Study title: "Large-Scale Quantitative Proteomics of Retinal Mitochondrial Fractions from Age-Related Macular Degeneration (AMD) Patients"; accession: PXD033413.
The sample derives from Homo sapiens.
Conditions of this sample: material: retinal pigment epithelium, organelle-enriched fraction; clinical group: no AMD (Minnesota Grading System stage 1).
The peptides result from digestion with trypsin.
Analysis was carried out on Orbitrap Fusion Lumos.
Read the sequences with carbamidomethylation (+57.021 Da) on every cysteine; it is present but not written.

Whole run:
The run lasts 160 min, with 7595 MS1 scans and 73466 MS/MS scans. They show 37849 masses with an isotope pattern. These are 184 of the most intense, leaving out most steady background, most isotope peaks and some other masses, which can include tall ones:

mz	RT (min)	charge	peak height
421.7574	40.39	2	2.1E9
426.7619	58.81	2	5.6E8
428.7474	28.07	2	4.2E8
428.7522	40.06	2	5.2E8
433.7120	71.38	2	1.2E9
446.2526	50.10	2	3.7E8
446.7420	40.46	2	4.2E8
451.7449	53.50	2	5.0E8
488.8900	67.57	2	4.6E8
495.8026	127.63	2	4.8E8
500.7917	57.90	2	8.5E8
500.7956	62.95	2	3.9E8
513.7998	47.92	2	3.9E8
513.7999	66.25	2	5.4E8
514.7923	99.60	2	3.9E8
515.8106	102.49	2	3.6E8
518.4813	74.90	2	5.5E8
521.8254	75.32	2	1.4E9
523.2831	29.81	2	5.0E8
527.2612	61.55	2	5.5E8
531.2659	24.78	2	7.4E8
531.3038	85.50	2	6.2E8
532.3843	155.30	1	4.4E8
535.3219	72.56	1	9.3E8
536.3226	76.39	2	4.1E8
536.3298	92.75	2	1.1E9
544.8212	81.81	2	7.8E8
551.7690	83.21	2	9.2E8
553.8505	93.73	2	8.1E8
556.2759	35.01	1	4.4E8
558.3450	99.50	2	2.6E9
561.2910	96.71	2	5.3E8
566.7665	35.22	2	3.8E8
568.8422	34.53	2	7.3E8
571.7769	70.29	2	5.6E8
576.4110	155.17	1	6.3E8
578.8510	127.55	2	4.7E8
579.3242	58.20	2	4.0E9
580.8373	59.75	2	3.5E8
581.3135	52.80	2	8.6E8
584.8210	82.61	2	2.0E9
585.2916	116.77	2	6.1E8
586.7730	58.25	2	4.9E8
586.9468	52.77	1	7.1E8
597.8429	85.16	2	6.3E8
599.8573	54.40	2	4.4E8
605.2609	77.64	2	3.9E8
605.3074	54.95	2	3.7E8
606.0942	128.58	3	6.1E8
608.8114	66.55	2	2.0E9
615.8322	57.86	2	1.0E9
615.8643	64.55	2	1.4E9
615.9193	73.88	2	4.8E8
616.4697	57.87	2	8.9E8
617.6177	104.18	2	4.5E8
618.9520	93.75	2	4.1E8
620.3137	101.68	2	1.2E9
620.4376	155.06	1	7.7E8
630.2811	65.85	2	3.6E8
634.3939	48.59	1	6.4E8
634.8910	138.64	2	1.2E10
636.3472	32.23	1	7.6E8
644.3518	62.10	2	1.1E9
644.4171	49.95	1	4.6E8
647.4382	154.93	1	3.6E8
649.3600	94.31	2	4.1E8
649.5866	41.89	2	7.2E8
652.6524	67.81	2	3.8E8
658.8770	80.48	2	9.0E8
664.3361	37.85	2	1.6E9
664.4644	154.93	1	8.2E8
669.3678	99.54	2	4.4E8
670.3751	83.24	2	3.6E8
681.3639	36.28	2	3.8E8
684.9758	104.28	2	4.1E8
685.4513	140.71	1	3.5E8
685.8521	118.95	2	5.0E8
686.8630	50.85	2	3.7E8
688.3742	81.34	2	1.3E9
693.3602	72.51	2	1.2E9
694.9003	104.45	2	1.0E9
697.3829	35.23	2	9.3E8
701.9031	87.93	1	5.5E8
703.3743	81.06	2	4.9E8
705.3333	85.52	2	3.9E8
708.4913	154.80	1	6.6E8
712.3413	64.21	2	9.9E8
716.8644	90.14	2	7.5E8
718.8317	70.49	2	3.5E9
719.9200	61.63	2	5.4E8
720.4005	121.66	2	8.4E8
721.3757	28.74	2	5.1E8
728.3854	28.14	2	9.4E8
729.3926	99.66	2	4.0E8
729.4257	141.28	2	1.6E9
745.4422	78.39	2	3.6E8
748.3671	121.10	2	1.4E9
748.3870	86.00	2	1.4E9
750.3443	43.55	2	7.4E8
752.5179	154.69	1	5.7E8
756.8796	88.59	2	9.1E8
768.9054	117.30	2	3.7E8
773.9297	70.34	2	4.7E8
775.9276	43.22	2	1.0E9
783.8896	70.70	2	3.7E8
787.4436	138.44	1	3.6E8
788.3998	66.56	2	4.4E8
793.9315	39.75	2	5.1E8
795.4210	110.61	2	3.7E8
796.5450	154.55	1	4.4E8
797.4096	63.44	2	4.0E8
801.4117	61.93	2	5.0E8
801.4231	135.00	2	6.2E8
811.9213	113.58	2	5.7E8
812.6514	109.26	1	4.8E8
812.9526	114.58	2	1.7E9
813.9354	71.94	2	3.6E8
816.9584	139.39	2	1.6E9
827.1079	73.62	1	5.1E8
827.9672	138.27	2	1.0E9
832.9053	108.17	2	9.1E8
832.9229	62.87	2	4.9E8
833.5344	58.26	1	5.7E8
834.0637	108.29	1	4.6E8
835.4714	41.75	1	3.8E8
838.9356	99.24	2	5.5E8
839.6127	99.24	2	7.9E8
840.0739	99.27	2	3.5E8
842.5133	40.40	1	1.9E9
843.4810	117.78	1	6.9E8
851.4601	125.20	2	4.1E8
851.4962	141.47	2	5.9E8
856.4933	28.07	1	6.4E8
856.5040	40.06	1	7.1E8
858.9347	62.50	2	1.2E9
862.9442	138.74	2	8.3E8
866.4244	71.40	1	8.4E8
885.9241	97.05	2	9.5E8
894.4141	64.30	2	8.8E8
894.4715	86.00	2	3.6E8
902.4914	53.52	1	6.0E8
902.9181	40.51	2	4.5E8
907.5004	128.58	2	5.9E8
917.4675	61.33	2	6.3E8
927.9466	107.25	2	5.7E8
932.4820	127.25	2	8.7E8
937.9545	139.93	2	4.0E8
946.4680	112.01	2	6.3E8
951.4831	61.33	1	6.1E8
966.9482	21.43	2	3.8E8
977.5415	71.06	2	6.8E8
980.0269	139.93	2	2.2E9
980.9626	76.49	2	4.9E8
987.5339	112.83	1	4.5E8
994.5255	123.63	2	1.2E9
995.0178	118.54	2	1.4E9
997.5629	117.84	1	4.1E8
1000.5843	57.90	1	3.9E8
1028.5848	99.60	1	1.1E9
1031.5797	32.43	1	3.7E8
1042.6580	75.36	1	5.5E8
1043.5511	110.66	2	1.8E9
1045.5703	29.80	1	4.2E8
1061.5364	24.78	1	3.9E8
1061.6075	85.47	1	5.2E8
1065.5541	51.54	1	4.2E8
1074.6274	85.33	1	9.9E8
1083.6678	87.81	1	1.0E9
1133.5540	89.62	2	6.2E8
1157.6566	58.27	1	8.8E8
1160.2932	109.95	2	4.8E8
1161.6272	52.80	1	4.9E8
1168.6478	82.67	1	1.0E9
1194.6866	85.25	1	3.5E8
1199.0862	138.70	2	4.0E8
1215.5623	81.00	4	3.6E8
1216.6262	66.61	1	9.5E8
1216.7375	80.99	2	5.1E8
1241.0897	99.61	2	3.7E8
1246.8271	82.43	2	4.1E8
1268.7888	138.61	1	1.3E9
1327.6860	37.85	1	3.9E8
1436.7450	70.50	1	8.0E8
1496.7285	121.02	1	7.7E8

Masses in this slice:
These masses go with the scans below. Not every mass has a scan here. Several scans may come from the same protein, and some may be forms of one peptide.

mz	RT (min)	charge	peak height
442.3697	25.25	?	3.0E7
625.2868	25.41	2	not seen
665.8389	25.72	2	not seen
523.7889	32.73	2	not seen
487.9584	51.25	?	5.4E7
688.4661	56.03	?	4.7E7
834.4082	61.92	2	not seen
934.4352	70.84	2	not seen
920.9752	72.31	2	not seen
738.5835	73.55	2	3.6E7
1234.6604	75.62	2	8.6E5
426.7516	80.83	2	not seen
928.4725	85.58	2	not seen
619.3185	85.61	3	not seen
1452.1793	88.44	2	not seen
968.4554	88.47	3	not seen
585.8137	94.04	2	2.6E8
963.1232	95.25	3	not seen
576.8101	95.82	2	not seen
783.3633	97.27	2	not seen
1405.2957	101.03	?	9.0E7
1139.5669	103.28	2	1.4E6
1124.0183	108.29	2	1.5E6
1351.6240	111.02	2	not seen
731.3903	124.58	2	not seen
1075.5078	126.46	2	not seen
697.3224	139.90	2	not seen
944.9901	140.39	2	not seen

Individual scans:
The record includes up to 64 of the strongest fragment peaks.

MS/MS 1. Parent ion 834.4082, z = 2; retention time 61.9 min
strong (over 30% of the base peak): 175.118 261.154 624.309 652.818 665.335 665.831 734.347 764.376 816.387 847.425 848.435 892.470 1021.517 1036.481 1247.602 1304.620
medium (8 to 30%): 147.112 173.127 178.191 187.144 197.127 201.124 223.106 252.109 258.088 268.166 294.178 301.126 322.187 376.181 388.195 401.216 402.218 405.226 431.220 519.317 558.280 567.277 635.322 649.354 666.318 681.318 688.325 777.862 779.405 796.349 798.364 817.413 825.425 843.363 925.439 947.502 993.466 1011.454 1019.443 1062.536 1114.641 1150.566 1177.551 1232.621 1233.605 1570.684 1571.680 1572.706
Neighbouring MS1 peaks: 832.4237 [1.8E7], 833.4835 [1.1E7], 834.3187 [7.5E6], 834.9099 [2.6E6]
Call: LSYGPEEKDMIVMR
Certainty: very strong
Runners-up: -
From: Alpha-aminoadipic semialdehyde synthase, mitochondrial (AASS, Q9UDR5)
Matched peaks: 173.127 (a2); 175.118 (y1); 201.124 (b2); 388.195 (y3-NH3); 405.226 (y3); 567.277 (y9-NH3++); 624.309 (y10++); 649.354 (y5); 652.818 (y11++); 734.347 (y12++); 764.376 (y6); 777.862 (y13++); 892.470 (y7); 1021.517 (y8); 1150.566 (y9); 1247.602 (y10); 1304.620 (y11)

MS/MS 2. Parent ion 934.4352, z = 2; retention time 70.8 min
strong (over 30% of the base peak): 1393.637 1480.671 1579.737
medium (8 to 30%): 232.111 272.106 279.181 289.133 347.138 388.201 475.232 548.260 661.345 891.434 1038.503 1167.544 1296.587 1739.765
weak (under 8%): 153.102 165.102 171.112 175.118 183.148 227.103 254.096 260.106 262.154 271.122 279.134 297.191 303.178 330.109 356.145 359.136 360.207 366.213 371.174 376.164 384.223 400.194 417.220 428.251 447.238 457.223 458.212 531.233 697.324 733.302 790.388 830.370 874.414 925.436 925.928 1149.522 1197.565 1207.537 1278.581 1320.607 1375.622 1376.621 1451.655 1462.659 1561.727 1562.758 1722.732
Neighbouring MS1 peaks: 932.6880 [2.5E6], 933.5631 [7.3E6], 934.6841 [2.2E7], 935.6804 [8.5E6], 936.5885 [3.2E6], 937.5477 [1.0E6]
Call: KCVSPEEFTEIMNQR
Certainty: very strong
Runners-up: -
From: Hydroxymethylglutaryl-CoA synthase, mitochondrial (HMGCS2, P54868)
Matched peaks: 175.118 (y1); 227.103 (internal-PE); 232.111 (internal-CV-CO); 260.106 (internal-CV); 271.122 (b2-H2O); 272.106 (b2-NH3); 289.133 (b2); 303.178 (y2); 347.138 (internal-CVS); 356.145 (internal-PEE); 360.207 (a3); 371.174 (b3-NH3); 388.201 (b3); 400.194 (y3-NH3); 417.220 (y3); 447.238 (a4); 457.223 (b4-H2O); 475.232 (b4); 531.233 (y4-NH3); 548.260 (y4); 661.345 (y5); 697.324 (y11++); 733.302 (internal-PEEFTE); 790.388 (y6); 830.370 (b7); 874.414 (y7-NH3); 891.434 (y7); 925.436 (p-H2O++); 925.928 (p-NH3++); 1038.503 (y8); 1167.544 (y9); 1207.537 (b10); 1278.581 (y10-H2O); 1296.587 (y10); 1320.607 (b11); 1375.622 (y11-H2O); 1376.621 (y11-NH3); 1393.637 (y11); 1451.655 (b12); 1462.659 (y12-H2O); 1480.671 (y12); 1561.727 (y13-H2O); 1579.737 (y13); 1722.732 (y14-NH3); 1739.765 (y14)

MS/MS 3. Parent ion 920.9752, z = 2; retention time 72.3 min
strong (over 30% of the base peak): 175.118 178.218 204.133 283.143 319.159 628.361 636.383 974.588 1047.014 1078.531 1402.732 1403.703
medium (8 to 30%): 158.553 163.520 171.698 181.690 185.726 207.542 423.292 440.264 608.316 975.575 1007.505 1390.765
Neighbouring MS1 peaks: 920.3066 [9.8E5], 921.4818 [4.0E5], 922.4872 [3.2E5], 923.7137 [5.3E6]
Call: FYKPNLASEYPIVDGK
Certainty: strong
Runners-up: -
From: Hydroxymethylglutaryl-CoA synthase, mitochondrial (HMGCS2, P54868)
Matched peaks: 204.133 (y2); 283.143 (a2); 319.159 (y3); 628.361 (y6); 1007.505 (y9); 1078.531 (y10); 1402.732 (y13)

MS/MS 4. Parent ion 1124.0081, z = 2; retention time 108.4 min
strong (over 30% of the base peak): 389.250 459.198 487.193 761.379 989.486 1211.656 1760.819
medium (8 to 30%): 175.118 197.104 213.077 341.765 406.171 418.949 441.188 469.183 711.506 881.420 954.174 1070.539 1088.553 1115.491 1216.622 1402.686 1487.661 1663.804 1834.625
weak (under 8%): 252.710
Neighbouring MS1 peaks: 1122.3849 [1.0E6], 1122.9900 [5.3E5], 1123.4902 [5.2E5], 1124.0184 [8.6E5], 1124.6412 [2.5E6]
Call: DFSHPCTWQVLDGAEDTLR
Certainty: very strong
Runners-up: -
From: Haloacid dehalogenase-like hydrolase domain-containing protein 3 (HDHD3, Q9BSH5)
Matched peaks: 175.118 (y1); 389.250 (y3); 459.198 (a4); 469.183 (b4-H2O); 487.193 (b4); 761.379 (y7); 989.486 (y9); 1070.539 (y10-H2O); 1088.553 (y10); 1115.491 (p-NH3++); 1216.622 (y11); 1402.686 (y12); 1760.819 (y15)

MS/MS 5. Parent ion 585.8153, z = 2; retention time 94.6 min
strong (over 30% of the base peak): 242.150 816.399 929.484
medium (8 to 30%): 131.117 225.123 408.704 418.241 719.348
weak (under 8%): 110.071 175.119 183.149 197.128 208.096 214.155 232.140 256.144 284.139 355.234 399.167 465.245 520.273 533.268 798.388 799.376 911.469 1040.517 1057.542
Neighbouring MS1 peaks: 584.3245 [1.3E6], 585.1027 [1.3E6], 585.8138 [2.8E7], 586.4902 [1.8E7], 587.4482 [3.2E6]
Call: IQLPWDSVGR
Certainty: very strong
Runners-up: -
From: Hydroxymethylglutaryl-CoA synthase, mitochondrial (HMGCS2, P54868)
Matched peaks: 175.119 (y1); 214.155 (a2); 225.123 (b2-NH3); 232.140 (y2); 242.150 (b2); 256.144 (internal-PW-CO); 284.139 (internal-PW); 355.234 (b3); 399.167 (internal-PWD); 408.704 (y7++); 418.241 (y4); 465.245 (y8++); 520.273 (y9-H2O++); 533.268 (y5); 719.348 (y6); 798.388 (y7-H2O); 799.376 (y7-NH3); 816.399 (y7); 911.469 (y8-H2O); 929.484 (y8); 1040.517 (y9-NH3); 1057.542 (y9)

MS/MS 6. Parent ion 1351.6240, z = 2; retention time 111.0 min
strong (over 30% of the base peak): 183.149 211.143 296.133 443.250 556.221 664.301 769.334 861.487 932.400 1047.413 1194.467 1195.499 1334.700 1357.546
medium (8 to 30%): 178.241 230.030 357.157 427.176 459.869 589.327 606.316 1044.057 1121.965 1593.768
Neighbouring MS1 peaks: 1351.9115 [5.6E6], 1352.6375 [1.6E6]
Call: GTHMENVYDFYKPNLASEYPIVD
Certainty: strong
Runners-up: -
From: Hydroxymethylglutaryl-CoA synthase, mitochondrial (HMGCS2, P54868)
Matched peaks: 183.149 (internal-PI-CO); 211.143 (internal-PI); 296.133 (b3); 427.176 (b4); 443.250 (y4); 556.221 (b5); 606.316 (y5); 769.334 (b7); 932.400 (b8); 1047.413 (b9); 1194.467 (b10); 1357.546 (b11)

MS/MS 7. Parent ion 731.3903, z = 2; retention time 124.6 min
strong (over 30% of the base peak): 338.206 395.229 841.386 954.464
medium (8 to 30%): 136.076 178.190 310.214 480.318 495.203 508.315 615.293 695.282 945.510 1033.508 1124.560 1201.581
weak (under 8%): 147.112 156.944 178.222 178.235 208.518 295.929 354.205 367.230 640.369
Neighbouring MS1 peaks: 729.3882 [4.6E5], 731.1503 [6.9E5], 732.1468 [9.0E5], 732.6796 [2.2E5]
Call: [Gln->pyro-Glu]-QLLGLLPEHMAEK
Certainty: very strong
Runners-up: -
From: Transmembrane protein 201 (TMEM201, Q5SNT2)
Matched peaks: 147.112 (y1); 310.214 (a3); 338.206 (b3); 367.230 (a4); 395.229 (b4); 480.318 (a5); 495.203 (internal-PEHM); 508.315 (b5); 615.293 (y5); 695.282 (internal-PEHMAE); 841.386 (y7); 954.464 (y8); 1124.560 (y10)

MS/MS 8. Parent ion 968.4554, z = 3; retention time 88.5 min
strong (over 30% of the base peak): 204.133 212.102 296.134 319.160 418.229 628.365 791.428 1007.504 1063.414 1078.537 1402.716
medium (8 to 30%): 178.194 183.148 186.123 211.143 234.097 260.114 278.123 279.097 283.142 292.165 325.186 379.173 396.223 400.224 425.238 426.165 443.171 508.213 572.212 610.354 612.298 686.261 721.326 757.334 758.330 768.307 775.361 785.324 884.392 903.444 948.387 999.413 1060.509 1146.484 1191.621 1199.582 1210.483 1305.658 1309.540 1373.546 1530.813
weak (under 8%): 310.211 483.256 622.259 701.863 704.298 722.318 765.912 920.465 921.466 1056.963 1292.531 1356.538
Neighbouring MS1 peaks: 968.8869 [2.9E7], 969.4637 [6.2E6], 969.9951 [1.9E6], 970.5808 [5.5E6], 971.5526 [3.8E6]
Relative to scan 3, the neutral mass is about 1062.41 Da heavier. Shared peaks include that scan's y2, y3, y6, y9, y10 and y13.
Call: GTHM[Oxidation]ENVYDFYKPNLASEYPIVDGK
Certainty: very strong
Runners-up: -
From: Hydroxymethylglutaryl-CoA synthase, mitochondrial (HMGCS2, P54868)
Matched peaks: 183.148 (internal-PI-CO); 186.123 (y2-H2O); 204.133 (y2); 211.143 (internal-PI); 212.102 (internal-PN); 278.123 (b3-H2O); 279.097 (internal-YD); 292.165 (internal-YK); 296.134 (b3); 310.211 (internal-PIV); 319.160 (y3); 325.186 (internal-PNL); 379.173 (b4-CH4SO); 396.223 (internal-PNLA); 418.229 (y4); 425.238 (internal-PIVD); 426.165 (internal-YDF); 443.171 (b4); 483.256 (internal-PNLAS); 508.213 (b5-CH4SO); 572.212 (b5); 610.354 (y6-H2O); 612.298 (internal-PNLASE); 622.259 (b6-CH4SO); 628.365 (y6); 686.261 (b6); 701.863 (y13++); 721.326 (b7-CH4SO); 765.912 (y14++); 785.324 (b7); 791.428 (y7); 884.392 (b8-CH4SO); 903.444 (y8-NH3); 920.465 (y8); 921.466 (y8 13C); 948.387 (b8); 999.413 (b9-CH4SO); 1007.504 (y9); 1056.963 (b18++); 1063.414 (b9); 1078.537 (y10); 1146.484 (b10-CH4SO); 1191.621 (y11); 1210.483 (b10); 1305.658 (y12); 1309.540 (b11-CH4SO); 1373.546 (b11); 1402.716 (y13); 1530.813 (y14)

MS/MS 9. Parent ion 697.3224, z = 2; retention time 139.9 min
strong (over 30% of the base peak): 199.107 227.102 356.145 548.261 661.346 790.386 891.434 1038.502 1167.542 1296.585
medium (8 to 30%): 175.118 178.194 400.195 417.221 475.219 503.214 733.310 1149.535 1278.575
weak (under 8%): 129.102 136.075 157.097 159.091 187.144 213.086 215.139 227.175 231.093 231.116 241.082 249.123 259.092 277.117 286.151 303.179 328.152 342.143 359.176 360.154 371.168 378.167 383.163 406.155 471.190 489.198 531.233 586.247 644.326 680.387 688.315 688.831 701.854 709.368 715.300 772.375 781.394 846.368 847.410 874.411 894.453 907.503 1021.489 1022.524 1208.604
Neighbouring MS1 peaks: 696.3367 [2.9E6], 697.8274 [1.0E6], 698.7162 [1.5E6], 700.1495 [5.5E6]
Compared with scan 2, the neutral mass is about 474.23 Da lighter. Shared peaks include scan 2's y3, y4, y5, y6, y7, y8, y9 and y10. Shifted by that mass: that scan's b7 to 356.145 (b3 here), b10 to 733.310 (b6 here).
Call: PEEFTEIMNQR
Certainty: very strong
Runners-up: -
From: Hydroxymethylglutaryl-CoA synthase, mitochondrial (HMGCS2, P54868)
Matched peaks: 175.118 (y1); 199.107 (a2); 227.102 (b2); 241.082 (internal-EE-H2O); 249.123 (internal-FT); 259.092 (internal-EE); 277.117 (internal-EF); 286.151 (y2-NH3); 303.179 (y2); 328.152 (a3); 356.145 (b3); 359.176 (internal-IMN); 360.154 (internal-EFT-H2O); 378.167 (internal-EFT); 400.195 (y3-NH3); 417.221 (y3); 475.219 (a4); 503.214 (b4); 531.233 (y4-NH3); 548.261 (y4); 586.247 (b5-H2O); 644.326 (y5-NH3); 661.346 (y5); 688.315 (p-H2O++); 715.300 (b6-H2O); 733.310 (b6); 772.375 (y6-H2O); 790.386 (y6); 874.411 (y7-NH3); 891.434 (y7); 1038.502 (y8); 1149.535 (y9-H2O); 1167.542 (y9); 1278.575 (y10-H2O); 1296.585 (y10)

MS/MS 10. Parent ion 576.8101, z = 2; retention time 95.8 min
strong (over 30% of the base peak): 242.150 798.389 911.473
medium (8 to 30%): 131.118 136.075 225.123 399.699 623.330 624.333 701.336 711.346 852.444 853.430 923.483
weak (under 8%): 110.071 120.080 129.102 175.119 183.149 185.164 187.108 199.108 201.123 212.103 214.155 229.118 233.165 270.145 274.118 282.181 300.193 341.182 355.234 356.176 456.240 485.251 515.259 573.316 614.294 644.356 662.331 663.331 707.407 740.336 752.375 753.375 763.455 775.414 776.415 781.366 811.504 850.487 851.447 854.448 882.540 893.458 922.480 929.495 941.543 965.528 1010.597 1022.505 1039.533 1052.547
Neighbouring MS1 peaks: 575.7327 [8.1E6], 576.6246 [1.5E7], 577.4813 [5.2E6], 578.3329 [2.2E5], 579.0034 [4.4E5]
Compared with scan 5, the neutral mass is about 18.01 Da lighter. Shared peaks include scan 5's b2, b3 and y1. Moved by the same mass, divided by the ion's charge: that scan's y5 to 515.259, y6 to 701.336, y7 to 798.389, y7++ to 399.699, y8 to 911.473.
Call: IQLPWD[Dehydrated]SVGR
Certainty: moderate
Runners-up: IQLPWDS[Dehydrated]VGR [very weak]
These differ only in where the modification sits.
From: Hydroxymethylglutaryl-CoA synthase, mitochondrial (HMGCS2, P54868)
Matched peaks (first sequence): 175.119 (y1); 187.108 (internal-SV); 214.155 (a2); 225.123 (b2-NH3); 242.150 (b2); 355.234 (b3); 399.699 (y7++); 456.240 (y8++); 515.259 (y5); 701.336 (y6); 781.366 (y7-NH3); 798.389 (y7); 893.458 (y8-H2O); 911.473 (y8); 1022.505 (y9-NH3); 1039.533 (y9)

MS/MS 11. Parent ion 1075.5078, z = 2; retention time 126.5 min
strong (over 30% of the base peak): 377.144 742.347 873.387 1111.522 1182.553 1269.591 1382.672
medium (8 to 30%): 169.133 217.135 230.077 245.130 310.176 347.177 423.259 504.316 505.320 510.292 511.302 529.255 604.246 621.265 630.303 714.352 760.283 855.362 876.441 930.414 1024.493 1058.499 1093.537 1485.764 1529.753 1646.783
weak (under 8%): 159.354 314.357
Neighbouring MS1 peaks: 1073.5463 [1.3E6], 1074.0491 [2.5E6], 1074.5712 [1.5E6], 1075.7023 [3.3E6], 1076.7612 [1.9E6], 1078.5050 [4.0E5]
Call: LMFNDFLSASSD[Dehydrated]TQTSLYK
Certainty: weak
Runners-up: LMFNDFLSASSDT[Dehydrated]QTSLYK [very weak]; LMFNDFLSASSDTQT[Dehydrated]SLYK [very weak]; LMFNDFLSASS[Dehydrated]DTQTSLYK [very weak]
These differ only in where the modification sits.
From: Hydroxymethylglutaryl-CoA synthase, mitochondrial (HMGCS2, P54868)
Matched peaks (first sequence): 217.135 (a2); 230.077 (internal-ND); 245.130 (b2); 310.176 (y2); 377.144 (internal-FND); 423.259 (y3); 510.292 (y4); 604.246 (b5-NH3); 621.265 (b5); 1024.493 (y9); 1111.522 (y10); 1182.553 (y11); 1269.591 (y12); 1382.672 (y13); 1529.753 (y14)

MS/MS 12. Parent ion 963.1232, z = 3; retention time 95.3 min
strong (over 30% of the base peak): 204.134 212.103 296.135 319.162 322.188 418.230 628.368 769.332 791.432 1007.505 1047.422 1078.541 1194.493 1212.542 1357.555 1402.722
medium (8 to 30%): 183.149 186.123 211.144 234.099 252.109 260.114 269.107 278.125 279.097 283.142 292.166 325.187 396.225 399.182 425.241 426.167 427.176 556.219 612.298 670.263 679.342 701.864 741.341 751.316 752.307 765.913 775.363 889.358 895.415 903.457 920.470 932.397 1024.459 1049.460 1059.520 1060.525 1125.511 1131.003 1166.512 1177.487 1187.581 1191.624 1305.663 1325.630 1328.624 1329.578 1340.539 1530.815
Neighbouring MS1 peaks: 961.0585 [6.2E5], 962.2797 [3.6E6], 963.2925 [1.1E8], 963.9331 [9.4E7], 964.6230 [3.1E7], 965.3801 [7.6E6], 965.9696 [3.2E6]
Compared with scan 8, this peptide measures about 16.00 Da lighter. Shared peaks include that scan's y9, y10, y11, y12, y13, y13++, y14 and y14++. Moved by the same mass: that scan's b4 to 427.176, b5 to 556.219, b6 to 670.263, b7 to 769.332, b8 to 932.397.
Call: GTHMENVYDFYKPNLASEYPIVDGK
Certainty: very strong
Runners-up: -
From: Hydroxymethylglutaryl-CoA synthase, mitochondrial (HMGCS2, P54868)
Matched peaks: 183.149 (internal-PI-CO); 186.123 (y2-H2O); 204.134 (y2); 211.144 (internal-PI); 212.103 (internal-PN); 269.107 (internal-HM); 278.125 (b3-H2O); 279.097 (internal-YD); 292.166 (internal-YK); 296.135 (b3); 319.162 (y3); 325.187 (internal-PNL); 396.225 (internal-PNLA); 399.182 (a4); 418.230 (y4); 425.241 (internal-PIVD); 426.167 (internal-YDF); 427.176 (b4); 556.219 (b5); 612.298 (internal-PNLASE); 628.368 (y6); 670.263 (b6); 701.864 (y13++); 751.316 (b7-H2O); 752.307 (b7-NH3); 765.913 (y14++); 769.332 (b7); 791.432 (y7); 920.470 (y8); 932.397 (b8); 1007.505 (y9); 1047.422 (b9); 1060.525 (y10-H2O); 1078.541 (y10); 1191.624 (y11); 1194.493 (b10); 1305.663 (y12); 1340.539 (b11-NH3); 1357.555 (b11); 1402.722 (y13); 1530.815 (y14)

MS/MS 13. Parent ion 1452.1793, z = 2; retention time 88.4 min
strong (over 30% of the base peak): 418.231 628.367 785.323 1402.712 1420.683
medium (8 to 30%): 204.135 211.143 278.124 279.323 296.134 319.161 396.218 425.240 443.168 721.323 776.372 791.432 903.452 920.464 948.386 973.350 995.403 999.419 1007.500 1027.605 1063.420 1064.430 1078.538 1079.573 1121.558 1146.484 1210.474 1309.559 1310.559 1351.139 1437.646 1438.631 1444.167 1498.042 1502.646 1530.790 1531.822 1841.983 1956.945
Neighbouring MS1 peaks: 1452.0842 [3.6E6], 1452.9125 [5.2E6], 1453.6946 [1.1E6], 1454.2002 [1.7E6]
The same neutral mass as scan 8, in a different charge state and at about the same time. Shared peaks include that scan's y4, y6, y7, y8, y9, y10, y13 and y14.
Call: GTHM[Oxidation]ENVYDFYKPNLASEYPIVDGK
Certainty: very strong
Runners-up: -
From: Hydroxymethylglutaryl-CoA synthase, mitochondrial (HMGCS2, P54868)
Matched peaks: 204.135 (y2); 211.143 (internal-PI); 278.124 (b3-H2O); 296.134 (b3); 319.161 (y3); 418.231 (y4); 425.240 (internal-PIVD); 443.168 (b4); 628.367 (y6); 721.323 (b7-CH4SO); 785.323 (b7); 791.432 (y7); 903.452 (y8-NH3); 920.464 (y8); 948.386 (b8); 999.419 (b9-CH4SO); 1007.500 (y9); 1063.420 (b9); 1064.430 (b9 13C); 1078.538 (y10); 1146.484 (b10-CH4SO); 1210.474 (b10); 1402.712 (y13); 1437.646 (b12-CH4SO); 1530.790 (y14)

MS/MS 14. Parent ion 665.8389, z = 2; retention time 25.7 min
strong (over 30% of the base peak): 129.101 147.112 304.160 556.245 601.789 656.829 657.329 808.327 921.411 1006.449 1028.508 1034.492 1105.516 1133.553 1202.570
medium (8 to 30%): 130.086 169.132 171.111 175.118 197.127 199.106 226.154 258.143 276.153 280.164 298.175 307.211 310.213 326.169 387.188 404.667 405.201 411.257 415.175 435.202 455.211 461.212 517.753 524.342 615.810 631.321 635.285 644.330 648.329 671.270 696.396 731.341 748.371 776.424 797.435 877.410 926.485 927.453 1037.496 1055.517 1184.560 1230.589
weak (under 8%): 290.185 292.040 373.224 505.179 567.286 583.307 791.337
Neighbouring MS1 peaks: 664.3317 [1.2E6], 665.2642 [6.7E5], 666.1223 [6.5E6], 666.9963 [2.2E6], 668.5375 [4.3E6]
Call: KPVEELTEEEK
Certainty: very strong
Runners-up: -
From: Small ribosomal subunit protein uS7m (MRPS7, Q9Y2R9)
Matched peaks: 129.101 (y1-H2O); 130.086 (y1-NH3); 147.112 (y1); 169.132 (internal-PV-CO); 197.127 (internal-PV); 226.154 (b2); 258.143 (y2-H2O); 276.153 (y2); 307.211 (b3-H2O); 326.169 (internal-PVE); 387.188 (y3-H2O); 455.211 (internal-PVEE); 583.307 (b5); 601.789 (y10++); 635.285 (y5); 656.829 (p-H2O++); 657.329 (p-NH3++); 731.341 (y6-NH3); 748.371 (y6); 797.435 (b7); 877.410 (y7); 926.485 (b8); 1006.449 (y8); 1055.517 (b9); 1105.516 (y9); 1184.560 (b10); 1202.570 (y10)

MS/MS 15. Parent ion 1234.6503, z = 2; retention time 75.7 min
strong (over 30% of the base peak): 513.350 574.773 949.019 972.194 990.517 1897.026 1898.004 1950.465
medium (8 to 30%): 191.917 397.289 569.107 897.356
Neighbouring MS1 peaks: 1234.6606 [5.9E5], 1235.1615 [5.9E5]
Call: VSQDAAPGSPLDKLVSSTSDLPKR
Certainty: weak
Runners-up: -
From: Hydroxymethylglutaryl-CoA synthase, mitochondrial (HMGCS2, P54868), if the peptide is right
Matched peaks: 513.350 (y4); 949.019 (y18++); 990.517 (y9); 1897.026 (y18)

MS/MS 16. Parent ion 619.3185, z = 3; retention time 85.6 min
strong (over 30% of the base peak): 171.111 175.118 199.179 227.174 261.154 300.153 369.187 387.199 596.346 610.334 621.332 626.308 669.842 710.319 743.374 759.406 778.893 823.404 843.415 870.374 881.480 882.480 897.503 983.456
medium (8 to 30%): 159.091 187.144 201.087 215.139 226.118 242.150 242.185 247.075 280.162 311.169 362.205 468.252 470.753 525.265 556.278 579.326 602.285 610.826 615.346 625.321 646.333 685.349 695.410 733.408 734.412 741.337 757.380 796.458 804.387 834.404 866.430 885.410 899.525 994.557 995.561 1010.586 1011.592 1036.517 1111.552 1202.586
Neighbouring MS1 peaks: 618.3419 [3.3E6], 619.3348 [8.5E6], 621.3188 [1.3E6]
Call: GLEAFGGLKLEDTYTNK
Certainty: very strong
Runners-up: -
From: Hydroxymethylglutaryl-CoA synthase, mitochondrial (HMGCS2, P54868)
Matched peaks: 171.111 (b2); 261.154 (y2); 300.153 (b3); 362.205 (y3); 525.265 (y4); 556.278 (y9++); 626.308 (y5); 669.842 (y12++); 741.337 (y6); 743.374 (y13++); 778.893 (y14++); 834.404 (y15-H2O++); 843.415 (y15++); 870.374 (y7); 983.456 (y8); 1111.552 (y9)

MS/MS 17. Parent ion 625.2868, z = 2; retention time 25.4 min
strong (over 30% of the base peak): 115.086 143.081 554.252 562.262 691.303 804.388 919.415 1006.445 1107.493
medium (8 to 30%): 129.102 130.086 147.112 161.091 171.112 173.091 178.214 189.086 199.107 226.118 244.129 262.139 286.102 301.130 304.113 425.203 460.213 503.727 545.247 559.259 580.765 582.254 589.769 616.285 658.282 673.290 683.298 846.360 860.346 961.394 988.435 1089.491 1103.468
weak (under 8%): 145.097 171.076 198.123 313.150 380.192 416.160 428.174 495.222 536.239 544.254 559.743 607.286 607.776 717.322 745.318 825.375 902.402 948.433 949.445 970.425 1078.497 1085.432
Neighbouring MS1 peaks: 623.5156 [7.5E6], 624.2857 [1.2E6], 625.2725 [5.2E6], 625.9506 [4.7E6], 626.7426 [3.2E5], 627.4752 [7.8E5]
Call: AATSDLEHYDK
Certainty: very strong
Runners-up: -
From: Nucleobindin-2 (NUCB2, P80303)
Matched peaks: 115.086 (a2); 129.102 (y1-H2O); 130.086 (y1-NH3); 143.081 (b2); 145.097 (internal-AT-CO); 147.112 (y1); 161.091 (internal-TS-CO); 171.076 (internal-TS-H2O); 173.091 (internal-AT); 189.086 (internal-TS); 226.118 (b3-H2O); 244.129 (b3); 262.139 (y2); 286.102 (internal-TSD-H2O); 301.130 (internal-HY); 304.113 (internal-TSD); 313.150 (b4-H2O); 380.192 (internal-LEH); 425.203 (y3); 428.174 (b5-H2O); 460.213 (y7++); 495.222 (internal-DLEH); 503.727 (y8++); 544.254 (y4-H2O); 545.247 (y9-H2O++); 554.252 (y9++); 562.262 (y4); 580.765 (y10-H2O++); 589.769 (y10++); 616.285 (p-H2O++); 673.290 (y5-H2O); 691.303 (y5); 804.388 (y6); 825.375 (b8); 919.415 (y7); 970.425 (b9-H2O); 988.435 (b9); 1006.445 (y8); 1089.491 (y9-H2O); 1103.468 (b10); 1107.493 (y9)

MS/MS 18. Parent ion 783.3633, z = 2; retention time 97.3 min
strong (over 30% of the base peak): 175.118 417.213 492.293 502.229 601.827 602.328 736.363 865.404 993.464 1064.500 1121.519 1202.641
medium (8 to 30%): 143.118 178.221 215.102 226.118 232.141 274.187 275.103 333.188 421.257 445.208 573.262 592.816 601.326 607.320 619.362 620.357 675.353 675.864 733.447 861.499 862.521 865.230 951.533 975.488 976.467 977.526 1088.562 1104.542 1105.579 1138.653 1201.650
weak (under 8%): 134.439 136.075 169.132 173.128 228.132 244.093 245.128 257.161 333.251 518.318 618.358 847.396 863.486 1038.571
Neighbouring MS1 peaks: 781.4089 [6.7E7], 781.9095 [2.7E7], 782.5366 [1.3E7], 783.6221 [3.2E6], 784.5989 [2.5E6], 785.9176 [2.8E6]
Call: [Gln->pyro-Glu]-QYGLGAQEEDAFVR
Certainty: very strong
Runners-up: -
From: Peroxisomal membrane protein 11C (PEX11G, Q96HA9)
Matched peaks: 136.075 (immonium Y); 175.118 (y1); 228.132 (internal-GLG); 257.161 (y2-NH3); 274.187 (y2); 275.103 (b2); 417.213 (a4); 421.257 (y3); 445.208 (b4); 492.293 (y4); 502.229 (b5); 573.262 (b6); 607.320 (y5); 736.363 (y6); 847.396 (y7-H2O); 865.404 (y7); 993.464 (y8); 1064.500 (y9); 1121.519 (y10)

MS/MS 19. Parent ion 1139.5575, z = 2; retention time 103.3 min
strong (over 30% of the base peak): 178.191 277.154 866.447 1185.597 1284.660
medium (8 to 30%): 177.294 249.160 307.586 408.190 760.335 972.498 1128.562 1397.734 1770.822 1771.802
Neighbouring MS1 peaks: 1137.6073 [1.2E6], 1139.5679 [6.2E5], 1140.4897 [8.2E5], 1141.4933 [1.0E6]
Call: VLGYCCQLVGGVLVEQCPAR
Certainty: strong
Runners-up: -
From: Peroxisomal membrane protein 11C (PEX11G, Q96HA9)
Matched peaks: 760.335 (y6); 972.498 (y8); 1128.562 (y10); 1185.597 (y11); 1284.660 (y12); 1397.734 (y13)

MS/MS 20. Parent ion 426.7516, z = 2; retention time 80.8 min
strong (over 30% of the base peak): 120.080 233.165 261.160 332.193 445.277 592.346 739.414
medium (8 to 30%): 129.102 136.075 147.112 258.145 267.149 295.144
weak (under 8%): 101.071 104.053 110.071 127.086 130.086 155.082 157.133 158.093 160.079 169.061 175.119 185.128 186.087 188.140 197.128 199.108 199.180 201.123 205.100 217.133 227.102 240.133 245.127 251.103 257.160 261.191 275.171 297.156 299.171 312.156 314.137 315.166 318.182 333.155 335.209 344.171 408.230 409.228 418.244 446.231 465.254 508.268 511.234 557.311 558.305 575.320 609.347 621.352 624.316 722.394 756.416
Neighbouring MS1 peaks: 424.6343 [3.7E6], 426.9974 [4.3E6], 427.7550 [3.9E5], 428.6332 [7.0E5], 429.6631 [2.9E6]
Call: LFFLGQK
Certainty: very strong
Runners-up: -
From: Sodium/iodide cotransporter (SLC5A5, Q92911)
Matched peaks: 101.071 (immonium Q); 120.080 (immonium F); 129.102 (y1-H2O); 130.086 (y1-NH3); 147.112 (y1); 158.093 (internal-GQ-CO); 186.087 (internal-GQ); 233.165 (a2); 257.160 (y2-H2O); 258.145 (y2-NH3); 261.160 (b2); 267.149 (internal-FF-CO); 275.171 (y2); 295.144 (internal-FF); 299.171 (internal-LGQ); 315.166 (y3-NH3); 318.182 (internal-FLG); 332.193 (y3); 408.230 (b3); 418.244 (p-NH3++); 445.277 (y4); 465.254 (internal-FFLG); 575.320 (y5-NH3); 592.346 (y5); 722.394 (y6-NH3); 739.414 (y6)

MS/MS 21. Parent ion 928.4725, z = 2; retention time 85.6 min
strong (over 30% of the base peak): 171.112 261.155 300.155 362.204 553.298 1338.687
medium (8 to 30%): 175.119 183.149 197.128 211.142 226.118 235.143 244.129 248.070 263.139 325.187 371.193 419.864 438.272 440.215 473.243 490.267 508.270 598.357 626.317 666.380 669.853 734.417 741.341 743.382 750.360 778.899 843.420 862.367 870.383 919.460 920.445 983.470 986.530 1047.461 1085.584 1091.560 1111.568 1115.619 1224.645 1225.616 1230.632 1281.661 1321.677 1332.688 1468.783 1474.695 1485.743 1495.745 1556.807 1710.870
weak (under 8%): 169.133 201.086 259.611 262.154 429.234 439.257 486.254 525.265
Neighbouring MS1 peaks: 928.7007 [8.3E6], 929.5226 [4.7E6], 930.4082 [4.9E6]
The same neutral mass as scan 16, in a different charge state and at about the same time. The peaks in common include that scan's y6, y7, y8, y9, y12++, y13++, y14++ and y15++.
Call: GLEAFGGLKLEDTYTNK
Certainty: very strong
Runners-up: -
From: Hydroxymethylglutaryl-CoA synthase, mitochondrial (HMGCS2, P54868)
Matched peaks: 171.112 (b2); 201.086 (internal-EA); 244.129 (y2-NH3); 261.155 (y2); 300.155 (b3); 362.204 (y3); 371.193 (b4); 486.254 (internal-KLED); 525.265 (y4); 626.317 (y5); 669.853 (y12++); 741.341 (y6); 743.382 (y13++); 778.899 (y14++); 843.420 (y15++); 870.383 (y7); 919.460 (p-H2O++); 983.470 (y8); 1111.568 (y9); 1115.619 (b11); 1224.645 (y10); 1230.632 (b12); 1281.661 (y11); 1321.677 (y12-NH3); 1338.687 (y12); 1485.743 (y13); 1556.807 (y14)

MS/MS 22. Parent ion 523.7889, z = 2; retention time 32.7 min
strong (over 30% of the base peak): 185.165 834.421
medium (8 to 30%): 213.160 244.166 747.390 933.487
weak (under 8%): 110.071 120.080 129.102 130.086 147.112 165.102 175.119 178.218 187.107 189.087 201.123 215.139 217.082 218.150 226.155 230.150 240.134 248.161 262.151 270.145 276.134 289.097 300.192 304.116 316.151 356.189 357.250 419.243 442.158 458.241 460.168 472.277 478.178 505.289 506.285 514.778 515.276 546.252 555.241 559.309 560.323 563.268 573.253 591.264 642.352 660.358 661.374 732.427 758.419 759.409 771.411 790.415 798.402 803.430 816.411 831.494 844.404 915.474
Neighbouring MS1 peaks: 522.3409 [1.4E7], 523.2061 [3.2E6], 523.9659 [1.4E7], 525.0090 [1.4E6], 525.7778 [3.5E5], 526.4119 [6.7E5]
Call: LVSSTSDLPK
Certainty: very strong
Runners-up: -
From: Hydroxymethylglutaryl-CoA synthase, mitochondrial (HMGCS2, P54868)
Matched peaks: 129.102 (y1-H2O); 130.086 (y1-NH3); 147.112 (y1); 185.165 (a2); 187.107 (internal-VS); 189.087 (internal-ST); 213.160 (b2); 226.155 (y2-H2O); 244.166 (y2); 300.192 (b3); 304.116 (internal-TSD); 316.151 (internal-SDL); 357.250 (y3); 458.241 (y9-H2O++); 472.277 (y4); 515.276 (p-NH3++); 559.309 (y5); 642.352 (y6-H2O); 660.358 (y6); 747.390 (y7); 816.411 (y8-H2O); 834.421 (y8); 915.474 (y9-H2O); 933.487 (y9)

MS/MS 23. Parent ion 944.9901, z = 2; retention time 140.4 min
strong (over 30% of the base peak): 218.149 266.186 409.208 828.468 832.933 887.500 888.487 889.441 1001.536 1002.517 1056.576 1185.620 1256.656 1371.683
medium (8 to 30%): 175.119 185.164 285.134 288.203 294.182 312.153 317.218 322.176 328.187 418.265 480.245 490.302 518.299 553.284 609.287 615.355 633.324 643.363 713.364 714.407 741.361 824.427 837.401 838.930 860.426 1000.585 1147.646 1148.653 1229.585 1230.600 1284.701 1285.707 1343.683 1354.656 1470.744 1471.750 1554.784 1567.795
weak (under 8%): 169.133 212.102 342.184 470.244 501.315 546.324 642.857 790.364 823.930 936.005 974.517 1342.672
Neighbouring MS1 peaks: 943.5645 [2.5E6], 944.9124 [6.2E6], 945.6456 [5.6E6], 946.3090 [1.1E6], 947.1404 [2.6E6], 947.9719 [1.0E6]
Call: [Gln->pyro-Glu]-QLPPVDAELDNVNNVLR
Certainty: very strong
Runners-up: -
From: Prominin-1 (PROM1, O43490)
Matched peaks: 175.119 (y1); 288.203 (y2); 294.182 (a3); 312.153 (internal-PVD); 322.176 (b3); 409.208 (internal-PPVD); 480.245 (internal-PPVDA); 490.302 (a5); 501.315 (y4); 518.299 (b5); 609.287 (internal-PPVDAE); 615.355 (y5); 633.324 (b6); 823.930 (y15-H2O++); 824.427 (y15-NH3++); 828.468 (y7); 832.933 (y15++); 1056.576 (y9); 1185.620 (y10); 1256.656 (y11); 1354.656 (y12-NH3); 1371.683 (y12); 1470.744 (y13); 1471.750 (y13 13C); 1567.795 (y14)
Further peaks fit a co-eluting peptide: VLDFEHFLPMLQTVAK [z=2] - 218.149 (y2); 317.218 (y3); 328.187 (b3); 418.265 (y4); 546.324 (y5); 887.500 (y8); 1000.585 (y9); 1147.646 (y10)

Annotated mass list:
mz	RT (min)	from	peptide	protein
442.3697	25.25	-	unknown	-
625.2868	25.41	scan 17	AATSDLEHYDK	NUCB2
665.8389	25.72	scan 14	KPVEELTEEEK	MRPS7
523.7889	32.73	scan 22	LVSSTSDLPK	HMGCS2
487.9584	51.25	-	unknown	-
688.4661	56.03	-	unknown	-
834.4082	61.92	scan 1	LSYGPEEKDMIVMR	AASS
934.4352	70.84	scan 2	KCVSPEEFTEIMNQR	HMGCS2
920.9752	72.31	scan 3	FYKPNLASEYPIVDGK	HMGCS2
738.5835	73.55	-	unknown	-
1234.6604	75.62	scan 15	VSQDAAPGSPLDKLVSSTSDLPKR (uncertain)	HMGCS2, if the peptide is right
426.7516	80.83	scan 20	LFFLGQK	SLC5A5
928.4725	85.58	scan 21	GLEAFGGLKLEDTYTNK	HMGCS2
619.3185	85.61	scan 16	GLEAFGGLKLEDTYTNK	HMGCS2
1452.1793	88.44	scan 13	GTHM[Oxidation]ENVYDFYKPNLASEYPIVDGK	HMGCS2
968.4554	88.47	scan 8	GTHM[Oxidation]ENVYDFYKPNLASEYPIVDGK	HMGCS2
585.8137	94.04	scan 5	IQLPWDSVGR	HMGCS2
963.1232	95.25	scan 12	GTHMENVYDFYKPNLASEYPIVDGK	HMGCS2
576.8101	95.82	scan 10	IQLPWD[Dehydrated]SVGR (site uncertain)	HMGCS2
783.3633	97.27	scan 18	[Gln->pyro-Glu]-QYGLGAQEEDAFVR	PEX11G
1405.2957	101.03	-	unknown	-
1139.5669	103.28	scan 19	VLGYCCQLVGGVLVEQCPAR	PEX11G
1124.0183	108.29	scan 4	DFSHPCTWQVLDGAEDTLR	HDHD3
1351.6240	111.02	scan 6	GTHMENVYDFYKPNLASEYPIVD	HMGCS2
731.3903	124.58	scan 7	[Gln->pyro-Glu]-QLLGLLPEHMAEK	TMEM201
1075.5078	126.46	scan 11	LMFNDFLSASSD[Dehydrated]TQTSLYK (site uncertain)	HMGCS2
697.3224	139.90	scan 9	PEEFTEIMNQR	HMGCS2
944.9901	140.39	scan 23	[Gln->pyro-Glu]-QLPPVDAELDNVNNVLR	PROM1

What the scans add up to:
- Scans 2, 3, 5, 6, 8, 9, 10, 11, 12, 13, 16, 21 and 22: 9 peptides of Hydroxymethylglutaryl-CoA synthase, mitochondrial (HMGCS2, P54868). These scans cover residues 117-126, 232-256, 315-350, 438-447 and 453-467 of its 508 residues. Scan 15 may belong here too.
- Scans 18 and 19: 2 peptides of Peroxisomal membrane protein 11C (PEX11G, Q96HA9). These scans cover residues 23-42 and 77-90 of its 241 residues.